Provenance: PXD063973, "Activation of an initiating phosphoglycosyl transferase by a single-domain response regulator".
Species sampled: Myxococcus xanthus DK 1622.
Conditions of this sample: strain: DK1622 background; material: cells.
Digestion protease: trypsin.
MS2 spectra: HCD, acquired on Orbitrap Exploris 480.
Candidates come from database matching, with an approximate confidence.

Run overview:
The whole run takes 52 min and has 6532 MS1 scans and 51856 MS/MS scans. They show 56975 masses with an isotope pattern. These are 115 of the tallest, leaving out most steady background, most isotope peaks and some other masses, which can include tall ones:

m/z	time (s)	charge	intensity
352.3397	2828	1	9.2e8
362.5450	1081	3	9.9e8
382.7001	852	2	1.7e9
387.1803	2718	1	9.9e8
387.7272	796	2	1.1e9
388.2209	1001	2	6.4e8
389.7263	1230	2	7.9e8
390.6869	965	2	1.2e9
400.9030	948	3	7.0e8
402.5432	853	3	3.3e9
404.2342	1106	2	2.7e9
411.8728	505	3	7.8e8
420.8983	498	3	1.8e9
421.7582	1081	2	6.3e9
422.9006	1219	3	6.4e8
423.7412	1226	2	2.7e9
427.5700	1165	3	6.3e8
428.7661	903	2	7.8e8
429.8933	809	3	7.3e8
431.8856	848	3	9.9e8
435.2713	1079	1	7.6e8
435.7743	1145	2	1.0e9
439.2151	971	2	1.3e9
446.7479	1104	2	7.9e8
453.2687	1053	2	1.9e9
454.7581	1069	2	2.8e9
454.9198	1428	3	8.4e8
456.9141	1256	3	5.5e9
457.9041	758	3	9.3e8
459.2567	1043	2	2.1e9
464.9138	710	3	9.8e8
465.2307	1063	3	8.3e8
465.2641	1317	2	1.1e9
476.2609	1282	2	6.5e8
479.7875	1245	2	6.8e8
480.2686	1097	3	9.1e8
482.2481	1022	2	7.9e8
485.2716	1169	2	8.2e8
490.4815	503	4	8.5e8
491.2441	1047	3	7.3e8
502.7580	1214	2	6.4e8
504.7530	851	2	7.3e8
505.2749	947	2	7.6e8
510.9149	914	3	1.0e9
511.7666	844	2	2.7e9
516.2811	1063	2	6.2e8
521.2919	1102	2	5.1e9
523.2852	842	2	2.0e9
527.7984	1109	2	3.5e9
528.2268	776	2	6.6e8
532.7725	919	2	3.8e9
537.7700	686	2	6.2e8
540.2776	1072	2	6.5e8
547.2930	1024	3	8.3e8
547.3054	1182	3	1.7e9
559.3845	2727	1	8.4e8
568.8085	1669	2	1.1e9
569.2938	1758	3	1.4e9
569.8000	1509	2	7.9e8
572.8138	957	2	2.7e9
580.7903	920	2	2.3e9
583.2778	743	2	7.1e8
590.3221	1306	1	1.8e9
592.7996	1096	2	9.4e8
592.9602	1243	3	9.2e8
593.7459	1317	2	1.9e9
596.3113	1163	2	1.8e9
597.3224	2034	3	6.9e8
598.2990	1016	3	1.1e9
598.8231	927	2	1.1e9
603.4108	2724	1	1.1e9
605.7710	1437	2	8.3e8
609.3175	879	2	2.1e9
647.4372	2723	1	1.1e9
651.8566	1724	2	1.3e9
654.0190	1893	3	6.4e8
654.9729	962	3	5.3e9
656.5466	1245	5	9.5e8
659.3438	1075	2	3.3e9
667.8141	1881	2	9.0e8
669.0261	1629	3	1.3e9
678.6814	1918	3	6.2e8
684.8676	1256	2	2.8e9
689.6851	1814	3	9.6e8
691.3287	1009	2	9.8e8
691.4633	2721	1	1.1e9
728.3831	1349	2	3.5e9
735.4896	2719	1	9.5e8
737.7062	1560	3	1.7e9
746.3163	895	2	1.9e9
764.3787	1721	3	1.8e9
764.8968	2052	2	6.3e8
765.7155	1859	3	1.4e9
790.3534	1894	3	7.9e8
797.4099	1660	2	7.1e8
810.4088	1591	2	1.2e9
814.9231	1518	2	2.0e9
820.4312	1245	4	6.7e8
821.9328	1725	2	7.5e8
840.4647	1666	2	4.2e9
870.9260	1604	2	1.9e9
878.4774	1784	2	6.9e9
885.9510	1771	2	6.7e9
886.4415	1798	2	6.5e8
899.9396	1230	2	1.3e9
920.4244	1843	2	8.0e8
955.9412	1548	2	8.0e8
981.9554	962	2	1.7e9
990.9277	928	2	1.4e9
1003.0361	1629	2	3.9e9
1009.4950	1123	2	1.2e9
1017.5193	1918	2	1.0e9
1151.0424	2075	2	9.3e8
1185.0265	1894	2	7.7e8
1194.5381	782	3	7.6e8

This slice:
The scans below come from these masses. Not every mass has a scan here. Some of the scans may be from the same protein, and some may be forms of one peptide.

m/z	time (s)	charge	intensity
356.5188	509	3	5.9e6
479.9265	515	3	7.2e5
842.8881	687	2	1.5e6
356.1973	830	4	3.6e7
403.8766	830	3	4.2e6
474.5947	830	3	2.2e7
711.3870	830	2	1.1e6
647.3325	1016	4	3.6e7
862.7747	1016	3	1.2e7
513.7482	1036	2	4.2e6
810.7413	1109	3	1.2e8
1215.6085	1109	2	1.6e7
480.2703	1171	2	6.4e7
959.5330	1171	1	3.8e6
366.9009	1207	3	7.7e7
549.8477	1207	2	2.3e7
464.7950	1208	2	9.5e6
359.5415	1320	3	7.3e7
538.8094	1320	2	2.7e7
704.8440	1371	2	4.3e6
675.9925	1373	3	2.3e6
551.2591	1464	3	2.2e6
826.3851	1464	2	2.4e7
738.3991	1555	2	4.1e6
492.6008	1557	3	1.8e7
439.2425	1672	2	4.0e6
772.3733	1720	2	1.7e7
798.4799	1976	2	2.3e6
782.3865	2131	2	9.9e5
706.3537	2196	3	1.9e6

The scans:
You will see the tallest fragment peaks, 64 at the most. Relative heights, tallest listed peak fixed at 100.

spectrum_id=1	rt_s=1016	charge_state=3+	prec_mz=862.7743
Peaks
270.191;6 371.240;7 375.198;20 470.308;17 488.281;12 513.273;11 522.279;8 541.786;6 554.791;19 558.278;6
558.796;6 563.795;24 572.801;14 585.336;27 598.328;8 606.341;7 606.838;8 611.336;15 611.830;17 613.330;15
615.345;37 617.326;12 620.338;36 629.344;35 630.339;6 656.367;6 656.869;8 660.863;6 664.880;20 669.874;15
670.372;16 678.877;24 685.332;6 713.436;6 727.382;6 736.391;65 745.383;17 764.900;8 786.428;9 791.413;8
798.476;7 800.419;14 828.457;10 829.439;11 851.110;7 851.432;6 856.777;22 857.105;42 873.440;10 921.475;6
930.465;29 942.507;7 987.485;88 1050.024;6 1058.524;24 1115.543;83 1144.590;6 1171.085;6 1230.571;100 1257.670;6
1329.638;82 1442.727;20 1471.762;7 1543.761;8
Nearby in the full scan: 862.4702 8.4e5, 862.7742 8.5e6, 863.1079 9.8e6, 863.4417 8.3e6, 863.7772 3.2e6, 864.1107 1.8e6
Fragment annotation: 375.198: y3 +EAR, 488.281: y4 +I, 617.326: y5 +E, 745.383: y6 +Q, 873.440: y7 +Q, 930.465: y8 +G, 987.485: y9 +G, 1058.524: y10 +A, 1115.543: y11 +G, 558.278: y11++, 1230.571: y12 +D, 1329.638: y13 +V, 1442.727: y14 +I, 1543.761: y15 +T, 270.191: b2 +RI, 371.240: b3 +T, 470.308: b4 +V, 585.336: b5 +D, 713.436: b6 +K, 828.457: b7 +D, 942.507: b8 +N, 522.279: b9++ +T, 1144.590: b10 +T, 572.801: b10++, 1257.670: b11 +I, 629.344: b11++, 678.877: b12++ +V, 1471.762: b13 +D, 736.391: b13++, 764.900: b14++ +G, 800.419: b15++ +A, 921.475: b18++ +GGQ, 1050.024: b20++ +QE, 1171.085: b22++ +IE, 513.273: b9-H2O++, 563.795: b10-H2O++, 620.338: b11-H2O++, 669.874: b12-H2O++, 791.413: b15-H2O++, 856.777: precursor-H2O+++, 857.105: precursor-NH3+++, 670.372: b12-H2O++ isotope
Likeliest peptide: RITVDKDNTTIVDGAGGQQEIEAR - 99%
From: Chaperonin GroEL 2 (groEL2, Q1D2S1)

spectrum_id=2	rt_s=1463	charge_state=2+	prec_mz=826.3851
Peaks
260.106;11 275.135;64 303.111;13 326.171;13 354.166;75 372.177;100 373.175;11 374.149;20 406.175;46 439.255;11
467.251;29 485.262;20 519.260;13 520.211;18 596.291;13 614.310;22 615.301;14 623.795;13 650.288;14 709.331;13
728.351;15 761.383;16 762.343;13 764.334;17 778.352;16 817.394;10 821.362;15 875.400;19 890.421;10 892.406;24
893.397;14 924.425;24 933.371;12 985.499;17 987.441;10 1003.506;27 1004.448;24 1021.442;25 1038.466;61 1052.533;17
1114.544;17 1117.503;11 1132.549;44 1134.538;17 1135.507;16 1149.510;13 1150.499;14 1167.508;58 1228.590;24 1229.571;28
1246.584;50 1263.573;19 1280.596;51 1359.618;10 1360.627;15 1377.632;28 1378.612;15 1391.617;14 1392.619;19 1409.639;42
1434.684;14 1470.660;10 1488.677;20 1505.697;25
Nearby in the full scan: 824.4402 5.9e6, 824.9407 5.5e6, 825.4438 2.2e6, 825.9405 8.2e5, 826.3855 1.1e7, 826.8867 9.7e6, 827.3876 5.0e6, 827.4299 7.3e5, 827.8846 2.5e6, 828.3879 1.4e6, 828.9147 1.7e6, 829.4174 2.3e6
Fragment annotation: 275.135: y3 +GAQ, 406.175: y4 +M, 520.211: y5 +N, 924.425: y8 +KFE, 1038.466: y9 +N, 1167.508: y10 +E, 1280.596: y11 +L, 1409.639: y12 +E, 372.177: b3 +EIE, 485.262: b4 +L, 614.310: b5 +E, 728.351: b6 +N, 1003.506: b8 +KF, 1132.549: b9 +E, 1246.584: b10 +N, 623.795: b10++, 1377.632: b11 +M, 1505.697: b13 +GA, 1021.442: y9-NH3, 1149.510: y10-H2O, 1150.499: y10-NH3, 1263.573: y11-NH3, 1391.617: y12-H2O, 1392.619: y12-NH3, 354.166: b3-H2O, 467.251: b4-H2O, 596.291: b5-H2O, 985.499: b8-H2O, 1114.544: b9-H2O, 1228.590: b10-H2O, 1229.571: b10-NH3, 1359.618: b11-H2O, 1360.627: b11-NH3, 1488.677: b13-NH3, 260.106: int. MGA, 303.111: int. NMG, 374.149: int. NMGA, 519.260: int. ENKF
Likeliest peptide: EIELENKFENMGAQ - 99%
From: Chaperonin GroEL 2 (groEL2, Q1D2S1)

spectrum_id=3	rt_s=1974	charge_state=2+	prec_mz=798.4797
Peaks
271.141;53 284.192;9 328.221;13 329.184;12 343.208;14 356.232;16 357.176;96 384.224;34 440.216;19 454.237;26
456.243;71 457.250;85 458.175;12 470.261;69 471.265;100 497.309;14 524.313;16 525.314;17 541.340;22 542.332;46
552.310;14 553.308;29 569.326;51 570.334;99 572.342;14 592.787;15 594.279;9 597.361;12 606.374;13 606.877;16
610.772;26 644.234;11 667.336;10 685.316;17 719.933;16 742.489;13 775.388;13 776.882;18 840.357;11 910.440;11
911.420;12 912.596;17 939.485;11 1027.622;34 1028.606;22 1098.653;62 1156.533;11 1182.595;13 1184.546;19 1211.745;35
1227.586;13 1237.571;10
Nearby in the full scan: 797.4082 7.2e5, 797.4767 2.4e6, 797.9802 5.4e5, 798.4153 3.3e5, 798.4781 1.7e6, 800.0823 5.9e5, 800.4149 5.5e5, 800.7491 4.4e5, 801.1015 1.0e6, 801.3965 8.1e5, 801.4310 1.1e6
Fragment annotation: 742.489: y7, 912.596: y9 +AV, 1027.622: y10 +D, 1098.653: y11 +A, 1211.745: y12 +L, 606.374: y12++, 719.933: y14++ +NI, 271.141: b3 +GVN, 384.224: b4 +I, 497.309: b5 +L, 597.361: y6-NH3, 356.232: a4, 357.176: int. ADAV, 606.877: y12++ isotope
Likeliest peptide: GVNILADAVKVTLGPK at M+1 - 90%
From: Chaperonin GroEL 2 (groEL2, Q1D2S1)

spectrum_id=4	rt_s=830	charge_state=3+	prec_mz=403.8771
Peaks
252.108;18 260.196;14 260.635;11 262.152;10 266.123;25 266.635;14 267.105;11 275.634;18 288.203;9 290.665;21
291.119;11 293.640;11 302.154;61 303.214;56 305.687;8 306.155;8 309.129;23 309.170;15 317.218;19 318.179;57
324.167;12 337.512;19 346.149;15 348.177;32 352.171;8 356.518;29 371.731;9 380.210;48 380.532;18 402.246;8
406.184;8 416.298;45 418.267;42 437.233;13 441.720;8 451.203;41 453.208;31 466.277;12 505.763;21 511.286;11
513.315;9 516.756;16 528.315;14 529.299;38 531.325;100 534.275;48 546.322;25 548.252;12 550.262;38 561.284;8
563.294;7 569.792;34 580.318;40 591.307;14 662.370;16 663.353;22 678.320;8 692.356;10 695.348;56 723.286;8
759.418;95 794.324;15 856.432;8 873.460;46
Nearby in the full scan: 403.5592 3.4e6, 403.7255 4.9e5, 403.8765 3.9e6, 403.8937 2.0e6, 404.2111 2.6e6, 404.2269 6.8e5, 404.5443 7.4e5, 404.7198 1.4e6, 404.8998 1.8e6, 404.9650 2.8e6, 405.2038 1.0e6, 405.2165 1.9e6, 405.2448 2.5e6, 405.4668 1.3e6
Fragment annotation: 303.214: y2 +KR, 416.298: y3 +I, 531.325: y4 +D, 662.370: y5 +M, 759.418: y6 +P, 380.210: y6++, 873.460: y7 +N, 437.233: y7++, 505.763: y8++ +H, 337.512: y8+++, 534.275: y9++ +G, 356.518: y9+++, 569.792: y10++ +A, 451.203: b5, 548.252: b6 +P, 794.324: b8 +MD, 513.315: y4-H2O, 856.432: y7-NH3, 561.284: y10-NH3++, 252.108: int. HN, 266.123: int. AGH, 309.129: int. GHN, 406.184: int. GHNP
Likeliest peptide: AAGHNPMDIKR - 99%
From: Chaperonin GroEL 2 (groEL2, Q1D2S1)

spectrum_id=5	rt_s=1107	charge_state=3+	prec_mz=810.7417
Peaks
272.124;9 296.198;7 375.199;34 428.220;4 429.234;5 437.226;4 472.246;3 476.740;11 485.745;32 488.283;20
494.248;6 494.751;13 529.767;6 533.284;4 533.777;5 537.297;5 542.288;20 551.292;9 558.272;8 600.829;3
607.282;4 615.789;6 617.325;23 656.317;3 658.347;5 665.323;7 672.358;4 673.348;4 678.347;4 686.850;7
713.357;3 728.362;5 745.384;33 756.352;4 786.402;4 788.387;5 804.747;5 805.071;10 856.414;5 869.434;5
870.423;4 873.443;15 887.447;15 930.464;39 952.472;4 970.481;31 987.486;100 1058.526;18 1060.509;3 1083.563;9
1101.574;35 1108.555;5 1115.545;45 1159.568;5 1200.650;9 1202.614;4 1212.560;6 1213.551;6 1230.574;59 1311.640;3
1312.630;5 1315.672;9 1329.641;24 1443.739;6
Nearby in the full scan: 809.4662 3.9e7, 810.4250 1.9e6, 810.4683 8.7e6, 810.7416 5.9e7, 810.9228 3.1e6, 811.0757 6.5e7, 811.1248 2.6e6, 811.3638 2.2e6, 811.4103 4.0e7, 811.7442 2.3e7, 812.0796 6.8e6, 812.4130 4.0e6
Compared with scan 1, this peptide measures about 156.10 Da lighter. Recurring here: that scan's y7, y8, y9, y10, y11, y11++, y12 and y13. Moved by the same mass, divided by the ion's charge: scan 1's b5 to 429.234 (b4 here), b7 to 672.358 (b6 here), b8 to 786.402 (b7 here), b10++ to 494.751 (b9++ here), b11 to 1101.574 (b10 here).
Fragment annotation: 375.199: y3 +EAR, 488.283: y4 +I, 617.325: y5 +E, 745.384: y6 +Q, 873.443: y7 +Q, 437.226: y7++, 930.464: y8 +G, 987.486: y9 +G, 494.248: y9++, 1058.526: y10 +A, 529.767: y10++, 1115.545: y11 +G, 558.272: y11++, 1230.574: y12 +D, 615.789: y12++, 1329.641: y13 +V, 665.323: y13++, 1108.555: y21++, 429.234: b4, 672.358: b6 +KD, 786.402: b7 +N, 887.447: b8 +T, 494.751: b9++ +T, 1101.574: b10 +I, 551.292: b10++, 1200.650: b11 +V, 600.829: b11++, 1315.672: b12 +D, 658.347: b12++, 686.850: b13++ +G, 1443.739: b14 +A, 728.362: y6-NH3, 856.414: y7-NH3, 428.220: y7-H2O++, 1212.560: y12-H2O, 1213.551: y12-NH3, 607.282: y12-NH3++, 1311.640: y13-H2O, 656.317: y13-H2O++, 296.198: b3-H2O, 869.434: b8-H2O, 870.423: b8-NH3, 970.481: b9-H2O, 485.745: b9-H2O++, 1083.563: b10-H2O, 542.288: b10-H2O++, 678.347: b13-NH3++, 713.357: b14-H2O++, 804.747: precursor-H2O+++, 805.071: precursor-NH3+++, 272.124: int. VDG
Likeliest peptide: ITVDKDNTTIVDGAGGQQEIEAR - 99%
From: Chaperonin GroEL 2 (groEL2, Q1D2S1)

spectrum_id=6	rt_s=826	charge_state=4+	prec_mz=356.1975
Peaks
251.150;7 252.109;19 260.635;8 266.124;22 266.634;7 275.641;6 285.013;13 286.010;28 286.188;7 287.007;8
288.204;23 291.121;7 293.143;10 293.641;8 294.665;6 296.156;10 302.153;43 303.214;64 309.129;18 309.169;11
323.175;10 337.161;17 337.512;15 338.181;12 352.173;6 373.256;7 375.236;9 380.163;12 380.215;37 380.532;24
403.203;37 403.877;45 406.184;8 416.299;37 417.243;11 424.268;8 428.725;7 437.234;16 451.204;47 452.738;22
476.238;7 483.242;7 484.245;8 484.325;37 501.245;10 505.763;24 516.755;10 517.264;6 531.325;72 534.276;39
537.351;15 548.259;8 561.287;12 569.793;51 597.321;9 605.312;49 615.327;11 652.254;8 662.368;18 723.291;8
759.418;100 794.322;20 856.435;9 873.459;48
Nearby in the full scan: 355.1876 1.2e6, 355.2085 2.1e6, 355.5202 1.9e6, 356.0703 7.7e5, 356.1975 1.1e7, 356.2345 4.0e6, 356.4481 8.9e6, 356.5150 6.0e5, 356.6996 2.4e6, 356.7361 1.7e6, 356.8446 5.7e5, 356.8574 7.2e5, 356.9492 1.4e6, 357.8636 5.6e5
Relative to scan 4, this peptide measures about 212.15 Da heavier. The two peak together, so the shorter may have broken off the longer in the ion source. Shared peaks include scan 4's y6, y6++, y7, y7++, y8++, y8+++, y9++ and y10++.
Fragment annotation: 303.214: y2 +KR, 416.299: y3 +I, 531.325: y4 +D, 662.368: y5 +M, 759.418: y6 +P, 380.215: y6++, 873.459: y7 +N, 437.234: y7++, 505.763: y8++ +H, 337.512: y8+++, 534.276: y9++ +G, 569.793: y10++ +A, 605.312: y11++ +A, 403.877: y11+++, 286.188: y2-NH3, 856.435: y7-NH3, 428.725: y7-NH3++, 323.175: b7-H2O++, 615.327: b12-H2O++, 252.109: int. HN, 266.124: int. AGH, 309.129: int. GHN, 337.161: int. AAGH, 406.184: int. GHNP
Likeliest peptide: LVAAGHNPMDIKR - 99%
From: Chaperonin GroEL 2 (groEL2, Q1D2S1)

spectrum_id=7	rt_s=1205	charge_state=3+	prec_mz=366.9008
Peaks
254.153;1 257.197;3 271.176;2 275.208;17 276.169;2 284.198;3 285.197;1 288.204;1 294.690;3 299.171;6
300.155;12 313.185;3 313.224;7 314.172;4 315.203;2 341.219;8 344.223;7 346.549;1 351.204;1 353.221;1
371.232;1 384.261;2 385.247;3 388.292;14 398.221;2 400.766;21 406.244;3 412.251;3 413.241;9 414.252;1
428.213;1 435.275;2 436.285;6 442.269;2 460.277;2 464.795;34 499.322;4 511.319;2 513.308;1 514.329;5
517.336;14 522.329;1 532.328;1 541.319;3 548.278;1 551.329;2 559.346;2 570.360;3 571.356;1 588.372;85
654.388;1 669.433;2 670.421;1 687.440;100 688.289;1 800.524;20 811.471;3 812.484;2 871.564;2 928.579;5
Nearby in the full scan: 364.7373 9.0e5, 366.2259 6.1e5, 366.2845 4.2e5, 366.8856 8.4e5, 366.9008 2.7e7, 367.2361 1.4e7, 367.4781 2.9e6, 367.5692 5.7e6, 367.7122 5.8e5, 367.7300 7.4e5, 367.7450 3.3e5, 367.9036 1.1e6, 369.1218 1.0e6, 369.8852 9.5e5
Fragment annotation: 275.208: y2 +KK, 388.292: y3 +L, 517.336: y4 +E, 588.372: y5 +A, 294.690: y5++, 687.440: y6 +V, 344.223: y6++, 800.524: y7 +I, 400.766: y7++, 871.564: y8 +A, 436.285: y8++, 928.579: y9 +G, 464.795: y9++, 514.329: y10++ +V, 299.171: b4, 412.251: b5 +I, 511.319: b6 +V, 257.197: y2-H2O, 499.322: y4-H2O, 570.360: y5-H2O, 669.433: y6-H2O, 271.176: a4, 384.261: a5, 284.198: int. AIV, 300.155: int. VAE, 314.172: int. AEL, 341.219: int. VGAI, 353.221: int. ELK-H2O, 371.232: int. ELK, 413.241: int. IVAE, 442.269: int. AELK
Likeliest peptide: AVGAIVAELKK - 99%
From: Chaperonin GroEL 2 (groEL2, Q1D2S1)

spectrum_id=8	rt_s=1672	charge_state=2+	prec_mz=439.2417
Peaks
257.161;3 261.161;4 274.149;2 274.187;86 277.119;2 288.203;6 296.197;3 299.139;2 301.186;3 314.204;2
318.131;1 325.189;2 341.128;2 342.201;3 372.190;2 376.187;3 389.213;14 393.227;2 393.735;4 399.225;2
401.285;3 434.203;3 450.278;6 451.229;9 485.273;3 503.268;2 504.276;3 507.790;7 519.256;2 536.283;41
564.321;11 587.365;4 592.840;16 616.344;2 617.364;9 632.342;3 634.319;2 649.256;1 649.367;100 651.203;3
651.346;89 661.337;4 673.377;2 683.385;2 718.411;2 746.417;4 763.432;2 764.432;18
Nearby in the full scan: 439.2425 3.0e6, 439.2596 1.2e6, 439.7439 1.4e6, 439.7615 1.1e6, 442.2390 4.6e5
Fragment annotation: 274.187: y2 +VR, 389.213: y3 +D, 536.283: y4 +F, 649.367: y5 +L, 325.189: y5++, 342.201: b3 +DIL, 257.161: y2-NH3, 372.190: y3-NH3, 519.256: y4-NH3, 632.342: y5-NH3, 314.204: a3, 261.161: int. LF, 376.187: int. LFD
Likeliest peptide: DILFDVR - 98%
From: Chaperonin GroEL 2 (groEL2, Q1D2S1)

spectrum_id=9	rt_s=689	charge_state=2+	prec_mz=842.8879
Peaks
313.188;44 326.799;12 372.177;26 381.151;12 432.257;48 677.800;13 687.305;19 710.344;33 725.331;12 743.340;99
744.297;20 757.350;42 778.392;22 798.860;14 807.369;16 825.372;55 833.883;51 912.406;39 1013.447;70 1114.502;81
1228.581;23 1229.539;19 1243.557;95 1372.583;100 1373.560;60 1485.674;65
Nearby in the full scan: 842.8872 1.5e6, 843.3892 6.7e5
Fragment annotation: none made
Likeliest peptide: no confident match

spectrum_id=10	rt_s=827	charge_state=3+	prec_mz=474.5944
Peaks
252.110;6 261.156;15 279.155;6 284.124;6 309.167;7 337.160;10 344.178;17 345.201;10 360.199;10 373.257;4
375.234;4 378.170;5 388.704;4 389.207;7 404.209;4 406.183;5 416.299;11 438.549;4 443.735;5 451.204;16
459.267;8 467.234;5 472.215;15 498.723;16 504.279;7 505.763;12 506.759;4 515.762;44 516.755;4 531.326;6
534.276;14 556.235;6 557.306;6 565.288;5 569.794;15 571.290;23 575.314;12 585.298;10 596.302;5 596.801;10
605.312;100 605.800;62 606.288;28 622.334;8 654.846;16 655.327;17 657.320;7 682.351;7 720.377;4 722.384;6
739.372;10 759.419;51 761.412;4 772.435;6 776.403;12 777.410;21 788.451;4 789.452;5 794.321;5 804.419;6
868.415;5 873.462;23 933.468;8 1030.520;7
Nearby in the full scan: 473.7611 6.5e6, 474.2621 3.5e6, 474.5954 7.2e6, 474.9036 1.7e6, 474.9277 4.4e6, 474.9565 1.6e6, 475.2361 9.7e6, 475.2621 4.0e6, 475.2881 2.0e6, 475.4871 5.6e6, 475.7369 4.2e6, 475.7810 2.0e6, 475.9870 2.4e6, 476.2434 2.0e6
The same neutral mass as scan 6, at another charge and at about the same time. The peaks in common include that scan's y3, y4, y6, y7, y8++, y9++, y10++ and y11++.
Fragment annotation: 416.299: y3 +IKR, 531.326: y4 +D, 759.419: y6 +PM, 873.462: y7 +N, 505.763: y8++ +H, 534.276: y9++ +G, 569.794: y10++ +A, 605.312: y11++ +A, 654.846: y12++ +V, 596.302: y11-H2O++, 596.801: y11-NH3++, 337.160: int. AAGH, 406.183: int. GHNP
Likeliest peptide: LVAAGHNPMDIKR - 99%
From: Chaperonin GroEL 2 (groEL2, Q1D2S1)
Probably co-isolated: GEERIPGEPEDDRALSK [z=4] - 472.215: b4, 585.298: b5, 682.351: b6, 739.372: b7, 804.419: y7, 868.415: b8, 933.468: y8, 1030.520: y9

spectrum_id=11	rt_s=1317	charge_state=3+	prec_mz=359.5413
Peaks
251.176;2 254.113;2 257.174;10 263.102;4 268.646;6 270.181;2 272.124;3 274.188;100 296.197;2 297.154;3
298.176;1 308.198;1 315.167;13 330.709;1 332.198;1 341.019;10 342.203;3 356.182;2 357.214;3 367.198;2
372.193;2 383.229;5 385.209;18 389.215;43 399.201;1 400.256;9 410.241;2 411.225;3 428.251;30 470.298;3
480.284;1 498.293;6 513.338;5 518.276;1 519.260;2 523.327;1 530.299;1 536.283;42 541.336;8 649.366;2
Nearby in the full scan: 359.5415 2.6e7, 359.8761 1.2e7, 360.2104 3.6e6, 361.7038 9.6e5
Against scan 8, this peptide measures about 199.13 Da heavier. The peaks in common include that scan's y2, y3, y4 and y5. Shifted by that mass: that scan's b3 to 541.336 (b5 here).
Fragment annotation: 274.188: y2 +VR, 389.215: y3 +D, 536.283: y4 +F, 268.646: y4++, 649.366: y5 +L, 315.167: b3 +AKD, 428.251: b4 +I, 541.336: b5 +L, 372.193: y3-NH3, 518.276: y4-H2O, 519.260: y4-NH3, 297.154: b3-H2O, 410.241: b4-H2O, 411.225: b4-NH3, 523.327: b5-H2O, 400.256: a4, 513.338: a5, 263.102: int. FD, 342.203: int. DIL, 357.214: int. KDI, 470.298: int. KDIL
Likeliest peptide: AKDILFDVR - 99%
From: Chaperonin GroEL 2 (groEL2, Q1D2S1)

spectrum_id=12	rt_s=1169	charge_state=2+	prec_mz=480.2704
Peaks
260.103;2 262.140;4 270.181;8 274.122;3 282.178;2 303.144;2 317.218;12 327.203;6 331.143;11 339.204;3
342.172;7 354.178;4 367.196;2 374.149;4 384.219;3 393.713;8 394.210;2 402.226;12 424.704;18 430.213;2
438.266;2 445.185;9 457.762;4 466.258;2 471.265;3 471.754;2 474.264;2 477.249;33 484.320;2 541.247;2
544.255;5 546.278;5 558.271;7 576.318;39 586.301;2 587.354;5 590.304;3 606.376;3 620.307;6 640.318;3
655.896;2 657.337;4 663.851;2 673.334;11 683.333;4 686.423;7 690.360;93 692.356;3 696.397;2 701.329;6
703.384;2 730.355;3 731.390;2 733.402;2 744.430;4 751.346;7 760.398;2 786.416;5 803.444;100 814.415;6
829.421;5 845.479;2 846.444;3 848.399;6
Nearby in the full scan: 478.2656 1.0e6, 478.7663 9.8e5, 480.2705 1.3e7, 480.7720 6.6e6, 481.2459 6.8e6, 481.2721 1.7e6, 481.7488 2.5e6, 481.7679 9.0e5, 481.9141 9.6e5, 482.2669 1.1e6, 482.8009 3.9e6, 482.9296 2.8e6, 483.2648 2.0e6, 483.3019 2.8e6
Fragment annotation: 317.218: y3 +AVK, 477.249: y4 +C(+57.02), 576.318: y5 +V, 690.360: y6 +N, 803.444: y7 +L, 402.226: y7++, 270.181: b3 +GVL, 384.219: b4 +N, 673.334: y6-NH3, 786.416: y7-NH3, 393.713: y7-NH3++, 367.196: b4-NH3, 471.265: precursor-H2O++, 471.754: precursor-NH3++, 327.203: int. VLN, 331.143: int. VC(+57.02)A, 374.149: int. NVC(+57.02), 430.213: int. VC(+57.02)AV, 445.185: int. NVC(+57.02)A
Likeliest peptide: GVLNVC(+57.02)AVK - 99%
From: Chaperonin GroEL 2 (groEL2, Q1D2S1) (or a close relative)

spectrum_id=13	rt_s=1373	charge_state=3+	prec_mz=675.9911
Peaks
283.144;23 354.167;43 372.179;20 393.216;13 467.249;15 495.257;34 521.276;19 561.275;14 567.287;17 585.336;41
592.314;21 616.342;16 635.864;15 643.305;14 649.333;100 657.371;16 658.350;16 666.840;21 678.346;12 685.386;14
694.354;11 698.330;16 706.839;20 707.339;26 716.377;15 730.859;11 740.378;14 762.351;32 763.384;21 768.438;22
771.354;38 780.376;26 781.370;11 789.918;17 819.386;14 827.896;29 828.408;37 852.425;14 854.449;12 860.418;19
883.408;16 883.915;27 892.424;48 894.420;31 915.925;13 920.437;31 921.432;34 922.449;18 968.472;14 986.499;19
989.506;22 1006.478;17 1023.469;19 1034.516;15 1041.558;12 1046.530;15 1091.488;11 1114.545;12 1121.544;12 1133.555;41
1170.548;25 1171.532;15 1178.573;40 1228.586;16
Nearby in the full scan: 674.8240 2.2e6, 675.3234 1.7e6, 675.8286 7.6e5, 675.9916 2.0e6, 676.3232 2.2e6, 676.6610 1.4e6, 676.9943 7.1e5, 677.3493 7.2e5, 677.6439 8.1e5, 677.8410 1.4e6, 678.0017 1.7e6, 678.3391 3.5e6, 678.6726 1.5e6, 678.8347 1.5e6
Against scan 2, the neutral mass is about 374.20 Da heavier. Recurring here: that scan's b3. Shifted by that mass: that scan's y3 to 649.333 (y6 here), y4 to 780.376 (y7 here), y5 to 894.420 (y8 here).
Fragment annotation: 393.216: y3 +M(+15.99)VK, 521.276: y4 +Q, 592.314: y5 +A, 649.333: y6 +G, 780.376: y7 +M, 894.420: y8 +N, 1023.469: y9 +E, 1170.548: y10 +F, 706.839: y12++ +NK, 771.354: y13++ +E, 827.896: y14++ +L, 892.424: y15++ +E, 372.179: b3 +EIE, 585.336: y6-CH4SO, 716.377: y7-CH4SO, 698.330: y12-NH3++, 762.351: y13-H2O++, 819.386: y14-NH3++, 860.418: y15-CH4SO++, 883.408: y15-H2O++, 883.915: y15-NH3++, 354.167: b3-H2O, 467.249: b4-H2O, 986.499: b8-NH3, 1114.545: b9-H2O, 1228.586: b10-H2O, 707.339: y12++ isotope
Likeliest peptide: EIELENKFENMGAQM(+15.99)VK - 99%
From: Chaperonin GroEL 2 (groEL2, Q1D2S1)

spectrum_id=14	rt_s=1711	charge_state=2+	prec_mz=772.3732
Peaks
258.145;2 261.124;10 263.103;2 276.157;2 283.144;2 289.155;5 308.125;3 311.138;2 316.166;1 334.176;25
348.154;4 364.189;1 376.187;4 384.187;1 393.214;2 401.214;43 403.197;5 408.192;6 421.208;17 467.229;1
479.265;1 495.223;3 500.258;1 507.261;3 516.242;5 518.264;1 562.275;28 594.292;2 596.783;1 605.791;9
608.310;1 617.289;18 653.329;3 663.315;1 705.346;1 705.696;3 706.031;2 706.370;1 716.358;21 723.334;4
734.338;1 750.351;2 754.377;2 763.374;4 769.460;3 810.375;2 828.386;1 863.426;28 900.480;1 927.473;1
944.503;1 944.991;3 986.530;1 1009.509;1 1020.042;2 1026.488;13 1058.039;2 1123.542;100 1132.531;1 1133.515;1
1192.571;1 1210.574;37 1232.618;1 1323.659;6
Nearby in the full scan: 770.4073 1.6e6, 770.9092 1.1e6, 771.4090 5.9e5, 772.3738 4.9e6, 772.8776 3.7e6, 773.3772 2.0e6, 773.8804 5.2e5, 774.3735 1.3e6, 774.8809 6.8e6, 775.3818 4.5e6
Fragment annotation: 401.214: y3 +PER, 516.242: y4 +D, 617.289: y5 +T, 716.358: y6 +V, 863.426: y7 +F, 1026.488: y8 +Y, 1123.542: y9 +P, 562.275: y9++, 1210.574: y10 +S, 605.791: y10++, 1323.659: y11 +L, 334.176: b3 +GYL, 421.208: b4 +S, 518.264: b5 +P, 828.386: b7 +YF, 384.187: y3-NH3, 1192.571: y10-H2O, 596.783: y10-H2O++, 653.329: y11-H2O++, 316.166: b3-H2O, 403.197: b4-H2O, 663.315: b6-H2O, 810.375: b7-H2O, 393.214: a4, 763.374: precursor-H2O++, 261.124: int. PY, 283.144: int. YF-CO, 311.138: int. YF, 348.154: int. SPY, 364.189: int. YLS, 408.192: int. PYF, 495.223: int. SPYF, 507.261: int. PYFV, 608.310: int. PYFVT, 723.334: int. PYFVTD
Likeliest peptide: GYLSPYFVTDPER - 99%
From: Chaperonin GroEL 2 (groEL2, Q1D2S1)

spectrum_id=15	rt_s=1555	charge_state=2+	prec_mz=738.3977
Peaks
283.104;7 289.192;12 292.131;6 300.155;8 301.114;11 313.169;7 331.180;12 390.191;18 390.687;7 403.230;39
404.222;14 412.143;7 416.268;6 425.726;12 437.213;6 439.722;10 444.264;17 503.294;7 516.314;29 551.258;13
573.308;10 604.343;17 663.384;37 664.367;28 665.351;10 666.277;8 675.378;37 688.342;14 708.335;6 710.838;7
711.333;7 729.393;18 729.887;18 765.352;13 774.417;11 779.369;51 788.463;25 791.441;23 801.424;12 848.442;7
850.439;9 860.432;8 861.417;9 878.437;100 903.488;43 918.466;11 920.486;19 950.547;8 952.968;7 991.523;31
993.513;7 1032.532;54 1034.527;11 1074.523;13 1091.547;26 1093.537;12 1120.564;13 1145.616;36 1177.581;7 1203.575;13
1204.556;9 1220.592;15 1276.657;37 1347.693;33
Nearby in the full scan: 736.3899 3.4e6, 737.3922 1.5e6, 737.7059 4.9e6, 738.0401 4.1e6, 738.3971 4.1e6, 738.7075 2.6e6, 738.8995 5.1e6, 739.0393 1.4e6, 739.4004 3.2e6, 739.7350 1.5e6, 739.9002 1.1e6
Fragment annotation: 503.294: y5, 604.343: y6 +T, 675.378: y7 +A, 788.463: y8 +I, 903.488: y9 +D, 1032.532: y10 +E, 1145.616: y11 +L, 1276.657: y12 +M, 1347.693: y13 +A, 331.180: b3 +KAM, 444.264: b4 +L, 573.308: b5 +E, 801.424: b7 +DI, 665.351: y13-H2O++, 313.169: b3-H2O, 416.268: a4, 729.393: precursor-H2O++, 729.887: precursor-NH3++
Likeliest peptide: KAMLEDIATLTGGR - 99%
From: Chaperonin GroEL 2 (groEL2, Q1D2S1)
Probably co-isolated: LGEHNIDVLEGNEQFINAAK [z=3] - 300.155: b3, 403.230: y4, 437.213: b4, 516.314: y5, 551.258: b5, 663.384: y6, 779.369: b7, 791.441: y7, 878.437: b8, 920.486: y8, 991.523: b9, 1034.527: y9, 1091.547: y10, 1120.564: b10, 1177.581: b11, 1220.592: y11

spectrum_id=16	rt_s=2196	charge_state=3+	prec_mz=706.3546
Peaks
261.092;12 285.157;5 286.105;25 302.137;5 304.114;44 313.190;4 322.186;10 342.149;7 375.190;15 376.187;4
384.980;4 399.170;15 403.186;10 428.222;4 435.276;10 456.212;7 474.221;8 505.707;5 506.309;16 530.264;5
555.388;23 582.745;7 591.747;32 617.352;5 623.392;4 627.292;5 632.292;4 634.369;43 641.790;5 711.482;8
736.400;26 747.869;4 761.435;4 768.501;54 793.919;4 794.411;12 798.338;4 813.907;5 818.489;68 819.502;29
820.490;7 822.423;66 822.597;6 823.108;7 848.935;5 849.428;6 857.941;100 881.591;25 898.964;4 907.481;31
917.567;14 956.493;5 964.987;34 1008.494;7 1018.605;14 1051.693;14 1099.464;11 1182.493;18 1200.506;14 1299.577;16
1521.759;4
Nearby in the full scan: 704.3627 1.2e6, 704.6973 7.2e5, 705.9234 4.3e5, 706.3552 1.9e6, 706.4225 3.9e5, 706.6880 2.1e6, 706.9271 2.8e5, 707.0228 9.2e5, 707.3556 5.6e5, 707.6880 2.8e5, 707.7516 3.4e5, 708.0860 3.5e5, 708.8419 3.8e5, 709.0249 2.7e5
Fragment annotation: 322.186: y2 +FR, 435.276: y3 +I, 506.309: y4 +A, 634.369: y5 +Q, 818.489: y7 +LA, 917.567: y8 +V, 1018.605: y9 +T, 793.919: y15++, 822.423: y16++ +G, 857.941: y17++ +A, 907.481: y18++ +V, 964.987: y19++ +D, 1008.494: y20++ +S, 304.114: b3 +TSD, 403.186: b4 +V, 474.221: b5 +A, 1099.464: b12, 1200.506: b13 +T, 1299.577: b14 +V, 617.352: y5-NH3, 813.907: y16-NH3++, 848.935: y17-H2O++, 849.428: y17-NH3++, 898.964: y18-NH3++, 956.493: y19-NH3++, 286.105: b3-H2O, 456.212: b5-H2O, 1182.493: b13-H2O, 375.190: a4, 302.137: int. SDV, 313.190: int. LAQ
Likeliest peptide: TSDVAGDGTTTATVLAQAIFR, carrying a sodium ion in place of a proton (+21.982 Da) at an undetermined site - 90%
From: Chaperonin GroEL 2 (groEL2, Q1D2S1)

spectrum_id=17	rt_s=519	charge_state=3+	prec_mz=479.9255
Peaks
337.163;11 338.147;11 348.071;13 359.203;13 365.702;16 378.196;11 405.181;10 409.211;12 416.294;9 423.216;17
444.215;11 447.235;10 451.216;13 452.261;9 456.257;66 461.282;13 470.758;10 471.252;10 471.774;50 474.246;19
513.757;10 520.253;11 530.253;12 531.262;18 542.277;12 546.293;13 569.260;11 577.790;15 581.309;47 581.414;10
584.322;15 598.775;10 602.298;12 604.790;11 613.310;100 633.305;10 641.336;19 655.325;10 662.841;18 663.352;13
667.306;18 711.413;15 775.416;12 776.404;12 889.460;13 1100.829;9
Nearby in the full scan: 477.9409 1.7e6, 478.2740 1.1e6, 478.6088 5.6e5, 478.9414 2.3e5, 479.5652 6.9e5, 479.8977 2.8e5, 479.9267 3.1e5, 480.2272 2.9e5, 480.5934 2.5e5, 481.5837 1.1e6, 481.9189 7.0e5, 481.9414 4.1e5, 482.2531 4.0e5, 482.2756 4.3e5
Against scan 10, the neutral mass is about 15.99 Da heavier. Recurring here: that scan's y3. Moved by the same mass, divided by the ion's charge: that scan's y6 to 775.416, y7 to 889.460, y8++ to 513.757, y9++ to 542.277, y10++ to 577.790.
Fragment annotation: 416.294: y3 +IKR, 775.416: y6 +PM(+15.99)D, 889.460: y7 +N, 513.757: y8++ +H, 542.277: y9++ +G, 577.790: y10++ +A, 613.310: y11++ +A, 409.211: y11+++, 662.841: y12++ +V, 663.352: b7, 711.413: y6-CH4SO, 581.309: y11-CH4SO++, 604.790: y11-NH3++, 474.246: precursor-NH3+++, 337.163: int. AAGH
Likeliest peptide: LVAAGHNPM(+15.99)DIKR - 99%
From: Chaperonin GroEL 2 (groEL2, Q1D2S1)

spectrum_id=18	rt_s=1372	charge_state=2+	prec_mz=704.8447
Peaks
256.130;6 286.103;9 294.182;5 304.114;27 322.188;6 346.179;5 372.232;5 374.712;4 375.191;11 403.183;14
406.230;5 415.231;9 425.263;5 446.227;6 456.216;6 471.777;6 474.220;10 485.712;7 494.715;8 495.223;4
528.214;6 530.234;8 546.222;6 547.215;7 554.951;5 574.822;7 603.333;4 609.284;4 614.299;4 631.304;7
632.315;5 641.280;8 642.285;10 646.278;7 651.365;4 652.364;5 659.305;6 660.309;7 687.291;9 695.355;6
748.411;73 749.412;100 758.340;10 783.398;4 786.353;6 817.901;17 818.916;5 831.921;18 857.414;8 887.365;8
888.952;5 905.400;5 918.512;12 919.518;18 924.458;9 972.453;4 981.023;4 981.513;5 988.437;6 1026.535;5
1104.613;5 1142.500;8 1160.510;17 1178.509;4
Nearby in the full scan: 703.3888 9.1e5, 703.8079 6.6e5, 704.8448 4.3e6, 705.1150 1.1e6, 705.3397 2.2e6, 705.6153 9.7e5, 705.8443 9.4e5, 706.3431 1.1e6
Relative to scan 16, this peptide measures about 708.37 Da lighter. The peaks in common include that scan's b3, b4 and b5.
Fragment annotation: 304.114: b3 +TSD, 403.183: b4 +V, 474.220: b5 +A, 646.278: b7 +GD, 905.400: b10 +GTT, 1178.509: b13 +TAT, 286.103: b3-H2O, 456.216: b5-H2O, 887.365: b10-H2O, 988.437: b11-H2O, 1160.510: b13-H2O, 375.191: a4, 446.227: a5
Likeliest peptide: TSDVAGDGTTTATVL - 85%; else other - 15%
From: Chaperonin GroEL 2 (groEL2, Q1D2S1)

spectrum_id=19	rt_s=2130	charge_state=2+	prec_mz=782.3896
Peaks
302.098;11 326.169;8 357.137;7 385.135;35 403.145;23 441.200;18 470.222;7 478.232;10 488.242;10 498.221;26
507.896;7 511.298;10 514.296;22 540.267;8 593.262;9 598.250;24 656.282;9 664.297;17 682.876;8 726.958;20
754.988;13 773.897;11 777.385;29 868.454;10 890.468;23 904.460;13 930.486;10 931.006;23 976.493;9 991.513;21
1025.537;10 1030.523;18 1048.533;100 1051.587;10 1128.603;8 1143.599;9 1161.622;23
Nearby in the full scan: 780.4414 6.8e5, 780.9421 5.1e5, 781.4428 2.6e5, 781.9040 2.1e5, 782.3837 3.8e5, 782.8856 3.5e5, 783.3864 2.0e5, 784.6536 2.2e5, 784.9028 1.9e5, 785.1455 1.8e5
Fragment annotation: 478.232: y4, 593.262: y5 +D, 664.297: y6 +A, 777.385: y7 +I, 890.468: y8 +I, 991.513: y9 +T, 1048.533: y10 +G, 1161.622: y11 +I, 302.098: b3 +GDE, 403.145: b4 +T, 1030.523: y10-H2O, 1143.599: y11-H2O, 385.135: b4-H2O, 498.221: b5-H2O, 656.282: b7-H2O
Likeliest peptide: GDETIGTIIADAMEK - 90%
From: Chaperonin GroEL 2 (groEL2, Q1D2S1)

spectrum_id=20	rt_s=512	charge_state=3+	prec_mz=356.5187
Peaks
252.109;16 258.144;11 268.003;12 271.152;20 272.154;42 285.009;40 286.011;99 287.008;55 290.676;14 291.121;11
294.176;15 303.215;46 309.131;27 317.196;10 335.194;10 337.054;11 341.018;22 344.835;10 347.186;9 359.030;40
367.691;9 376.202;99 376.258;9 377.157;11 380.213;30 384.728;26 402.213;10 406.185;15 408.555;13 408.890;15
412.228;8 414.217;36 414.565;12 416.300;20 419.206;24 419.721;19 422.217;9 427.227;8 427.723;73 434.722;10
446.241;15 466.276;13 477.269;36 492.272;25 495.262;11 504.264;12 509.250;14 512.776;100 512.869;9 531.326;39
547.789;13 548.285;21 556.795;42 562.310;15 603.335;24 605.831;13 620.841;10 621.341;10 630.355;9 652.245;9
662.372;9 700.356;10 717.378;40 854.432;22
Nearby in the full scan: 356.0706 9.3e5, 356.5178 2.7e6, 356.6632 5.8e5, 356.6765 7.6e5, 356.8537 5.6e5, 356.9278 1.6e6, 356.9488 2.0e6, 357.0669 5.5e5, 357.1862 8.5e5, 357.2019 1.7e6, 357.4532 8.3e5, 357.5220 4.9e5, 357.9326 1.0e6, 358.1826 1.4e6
Relative to scan 4, the neutral mass is about 142.08 Da lighter. The peaks in common include scan 4's y2, y3, y4, y5 and y6++. Moved by the same mass: that scan's b5 to 309.131 (b3 here), b6 to 406.185 (b4 here), b8 to 652.245 (b6 here).
Fragment annotation: 303.215: y2 +KR, 416.300: y3 +I, 531.326: y4 +D, 662.372: y5 +M, 380.213: y6++ +P, 309.131: b3 +GHN, 406.185: b4 +P, 652.245: b6 +MD, 291.121: b3-H2O
Likeliest peptide: GHNPMDIKR - 75%; else other - 25%
From: Chaperonin GroEL 2 (groEL2, Q1D2S1), if the peptide is right

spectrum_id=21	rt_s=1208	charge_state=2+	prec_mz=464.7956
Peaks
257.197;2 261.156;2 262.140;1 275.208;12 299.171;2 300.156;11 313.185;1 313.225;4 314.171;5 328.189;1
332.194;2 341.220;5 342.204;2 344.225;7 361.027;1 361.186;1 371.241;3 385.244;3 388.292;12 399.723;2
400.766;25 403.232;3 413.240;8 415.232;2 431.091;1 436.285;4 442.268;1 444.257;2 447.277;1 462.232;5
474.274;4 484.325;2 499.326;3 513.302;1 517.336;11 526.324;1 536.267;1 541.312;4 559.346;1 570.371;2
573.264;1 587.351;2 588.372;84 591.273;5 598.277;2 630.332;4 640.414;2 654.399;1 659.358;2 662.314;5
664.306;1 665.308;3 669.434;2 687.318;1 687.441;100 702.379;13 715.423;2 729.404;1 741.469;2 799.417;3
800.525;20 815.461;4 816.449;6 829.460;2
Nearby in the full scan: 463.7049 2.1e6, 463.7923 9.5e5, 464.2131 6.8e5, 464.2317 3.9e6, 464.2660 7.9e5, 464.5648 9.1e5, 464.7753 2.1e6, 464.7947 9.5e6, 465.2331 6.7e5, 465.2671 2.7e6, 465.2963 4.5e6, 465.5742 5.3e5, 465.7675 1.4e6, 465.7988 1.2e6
Against scan 7, the neutral mass is about 170.10 Da lighter. The two peak together, so the shorter may have broken off the longer in the ion source. The peaks in common include scan 7's y3, y4, y5, y6, y6++, y7, y7++ and y8++. Moved by the same mass: scan 7's b6 to 341.220 (b4 here).
Fragment annotation: 275.208: y2 +KK, 388.292: y3 +L, 517.336: y4 +E, 588.372: y5 +A, 687.441: y6 +V, 344.225: y6++, 800.525: y7 +I, 400.766: y7++, 436.285: y8++ +A, 341.220: b4, 257.197: y2-H2O, 499.326: y4-H2O, 669.434: y6-H2O, 313.225: a4, 300.156: int. VAE, 314.171: int. AEL, 413.240: int. IVAE, 442.268: int. AELK
Likeliest peptide: GAIVAELKK - 99%
From: Chaperonin GroEL 2 (groEL2, Q1D2S1)

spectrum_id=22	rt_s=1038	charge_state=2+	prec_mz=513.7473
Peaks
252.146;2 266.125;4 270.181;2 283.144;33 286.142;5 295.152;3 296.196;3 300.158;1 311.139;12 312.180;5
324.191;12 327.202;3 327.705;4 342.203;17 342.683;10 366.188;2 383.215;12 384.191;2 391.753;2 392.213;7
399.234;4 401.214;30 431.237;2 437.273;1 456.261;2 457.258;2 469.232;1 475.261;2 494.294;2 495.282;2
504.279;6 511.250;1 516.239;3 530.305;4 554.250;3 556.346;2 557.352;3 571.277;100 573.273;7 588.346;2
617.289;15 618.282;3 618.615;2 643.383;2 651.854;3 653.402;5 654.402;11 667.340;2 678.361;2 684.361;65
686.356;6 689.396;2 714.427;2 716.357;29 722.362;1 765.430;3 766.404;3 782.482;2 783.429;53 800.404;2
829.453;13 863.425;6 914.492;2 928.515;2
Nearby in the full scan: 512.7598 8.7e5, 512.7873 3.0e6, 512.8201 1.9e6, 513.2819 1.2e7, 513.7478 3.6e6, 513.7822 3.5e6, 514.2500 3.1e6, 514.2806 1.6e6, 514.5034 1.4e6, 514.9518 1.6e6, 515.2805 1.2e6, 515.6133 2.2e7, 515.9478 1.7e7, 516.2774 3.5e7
Compared with scan 14, the neutral mass is about 517.25 Da lighter. Recurring here: scan 14's y3, y4, y5, y6 and y7. Moved by the same mass: scan 14's b7 to 311.139 (b2 here).
Fragment annotation: 401.214: y3 +PER, 516.239: y4 +D, 617.289: y5 +T, 716.357: y6 +V, 863.425: y7 +F, 311.139: b2 +YF, 511.250: b4 +VT, 384.191: y3-NH3, 283.144: a2
Likeliest peptide: YFVTDPER - 99%
From: Chaperonin GroEL 2 (groEL2, Q1D2S1)

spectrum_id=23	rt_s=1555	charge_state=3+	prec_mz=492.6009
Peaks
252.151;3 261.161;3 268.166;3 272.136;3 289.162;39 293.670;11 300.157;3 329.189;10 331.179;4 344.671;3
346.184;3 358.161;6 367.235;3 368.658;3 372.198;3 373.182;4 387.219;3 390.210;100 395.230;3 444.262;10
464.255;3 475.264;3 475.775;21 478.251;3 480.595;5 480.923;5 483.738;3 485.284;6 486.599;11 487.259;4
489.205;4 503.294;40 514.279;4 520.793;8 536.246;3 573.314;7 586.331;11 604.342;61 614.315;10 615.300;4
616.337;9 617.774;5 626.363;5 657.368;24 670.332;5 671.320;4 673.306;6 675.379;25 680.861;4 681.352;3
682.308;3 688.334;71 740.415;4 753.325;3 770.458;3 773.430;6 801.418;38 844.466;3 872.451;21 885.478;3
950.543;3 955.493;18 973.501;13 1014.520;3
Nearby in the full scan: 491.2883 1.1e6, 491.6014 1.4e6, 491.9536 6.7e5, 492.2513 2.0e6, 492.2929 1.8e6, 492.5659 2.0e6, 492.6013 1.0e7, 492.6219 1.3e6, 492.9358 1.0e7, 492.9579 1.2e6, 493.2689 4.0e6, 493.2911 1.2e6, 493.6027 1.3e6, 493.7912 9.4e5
The same neutral mass as scan 15, in a different charge state and at about the same time. Shared peaks include that scan's b3, b4, b7, y5, y6 and y7.
Fragment annotation: 289.162: y3 +GGR, 390.210: y4 +T, 503.294: y5 +L, 252.151: y5++, 604.342: y6 +T, 675.379: y7 +A, 331.179: b3 +KAM, 444.262: b4 +L, 688.334: b6 +ED, 344.671: b6++, 801.418: b7 +I, 872.451: b8 +A, 973.501: b9 +T, 487.259: b9++, 272.136: y3-NH3, 372.198: y4-H2O, 373.182: y4-NH3, 485.284: y5-H2O, 586.331: y6-H2O, 293.670: y6-H2O++, 657.368: y7-H2O, 329.189: y7-H2O++, 770.458: y8-H2O, 885.478: y9-H2O, 1014.520: y10-H2O, 955.493: b9-H2O, 478.251: b9-H2O++, 614.315: b12-NH3++, 844.466: a8, 486.599: precursor-H2O+++, 300.157: int. DIA, 358.161: int. LED, 489.205: int. MLED
Likeliest peptide: KAMLEDIATLTGGR - 99%
From: Chaperonin GroEL 2 (groEL2, Q1D2S1)

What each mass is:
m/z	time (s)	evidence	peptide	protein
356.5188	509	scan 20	GHNPMDIKR (uncertain)	groEL2, if the peptide is right
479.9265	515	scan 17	LVAAGHNPM(+15.99)DIKR	groEL2
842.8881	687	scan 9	no label	-
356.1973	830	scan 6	LVAAGHNPMDIKR	groEL2
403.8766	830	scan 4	AAGHNPMDIKR	groEL2
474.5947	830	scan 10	LVAAGHNPMDIKR	groEL2
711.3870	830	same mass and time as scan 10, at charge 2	LVAAGHNPMDIKR	groEL2
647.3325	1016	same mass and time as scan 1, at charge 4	RITVDKDNTTIVDGAGGQQEIEAR	groEL2
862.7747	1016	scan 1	RITVDKDNTTIVDGAGGQQEIEAR	groEL2
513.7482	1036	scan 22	YFVTDPER	groEL2
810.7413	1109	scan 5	ITVDKDNTTIVDGAGGQQEIEAR	groEL2
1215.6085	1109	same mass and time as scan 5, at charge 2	ITVDKDNTTIVDGAGGQQEIEAR	groEL2
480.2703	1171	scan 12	GVLNVC(+57.02)AVK	groEL2 (or a close relative)
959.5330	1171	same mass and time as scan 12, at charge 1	GVLNVC(+57.02)AVK	groEL2 (or a close relative)
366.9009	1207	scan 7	AVGAIVAELKK	groEL2
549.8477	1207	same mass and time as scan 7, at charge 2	AVGAIVAELKK	groEL2
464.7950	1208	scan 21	GAIVAELKK	groEL2
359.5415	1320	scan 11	AKDILFDVR	groEL2
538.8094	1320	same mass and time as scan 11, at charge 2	AKDILFDVR	groEL2
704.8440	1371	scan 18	TSDVAGDGTTTATVL	groEL2
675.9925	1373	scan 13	EIELENKFENMGAQM(+15.99)VK	groEL2
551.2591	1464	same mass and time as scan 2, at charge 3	EIELENKFENMGAQ	groEL2
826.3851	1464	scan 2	EIELENKFENMGAQ	groEL2
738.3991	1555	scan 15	KAMLEDIATLTGGR	groEL2
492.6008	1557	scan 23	KAMLEDIATLTGGR	groEL2
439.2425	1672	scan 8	DILFDVR	groEL2
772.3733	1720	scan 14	GYLSPYFVTDPER	groEL2
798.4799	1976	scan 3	GVNILADAVKVTLGPK at M+1	groEL2
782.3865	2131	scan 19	GDETIGTIIADAMEK	groEL2
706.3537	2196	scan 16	TSDVAGDGTTTATVLAQAIFR and a sodium ion in place of a proton (+21.982 Da), position not fixed by the fragments	groEL2

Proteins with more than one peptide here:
- Scans 1, 2, 3, 4, 5, 6, 7, 8, 10, 11, 12, 13, 14, 15, 16, 17, 18, 19, 21, 22 and 23: 18 peptides of Chaperonin GroEL 2 (groEL2, Q1D2S1). These scans cover residues 2-10, 18-33, 58-74, 80-100, 105-117, 122-132, 153-167, 197-209, 268-276, 285-298 and 321-344 of its 549 residues. 1 of the peptides could also come from a close relative. Scan 20 may belong here too.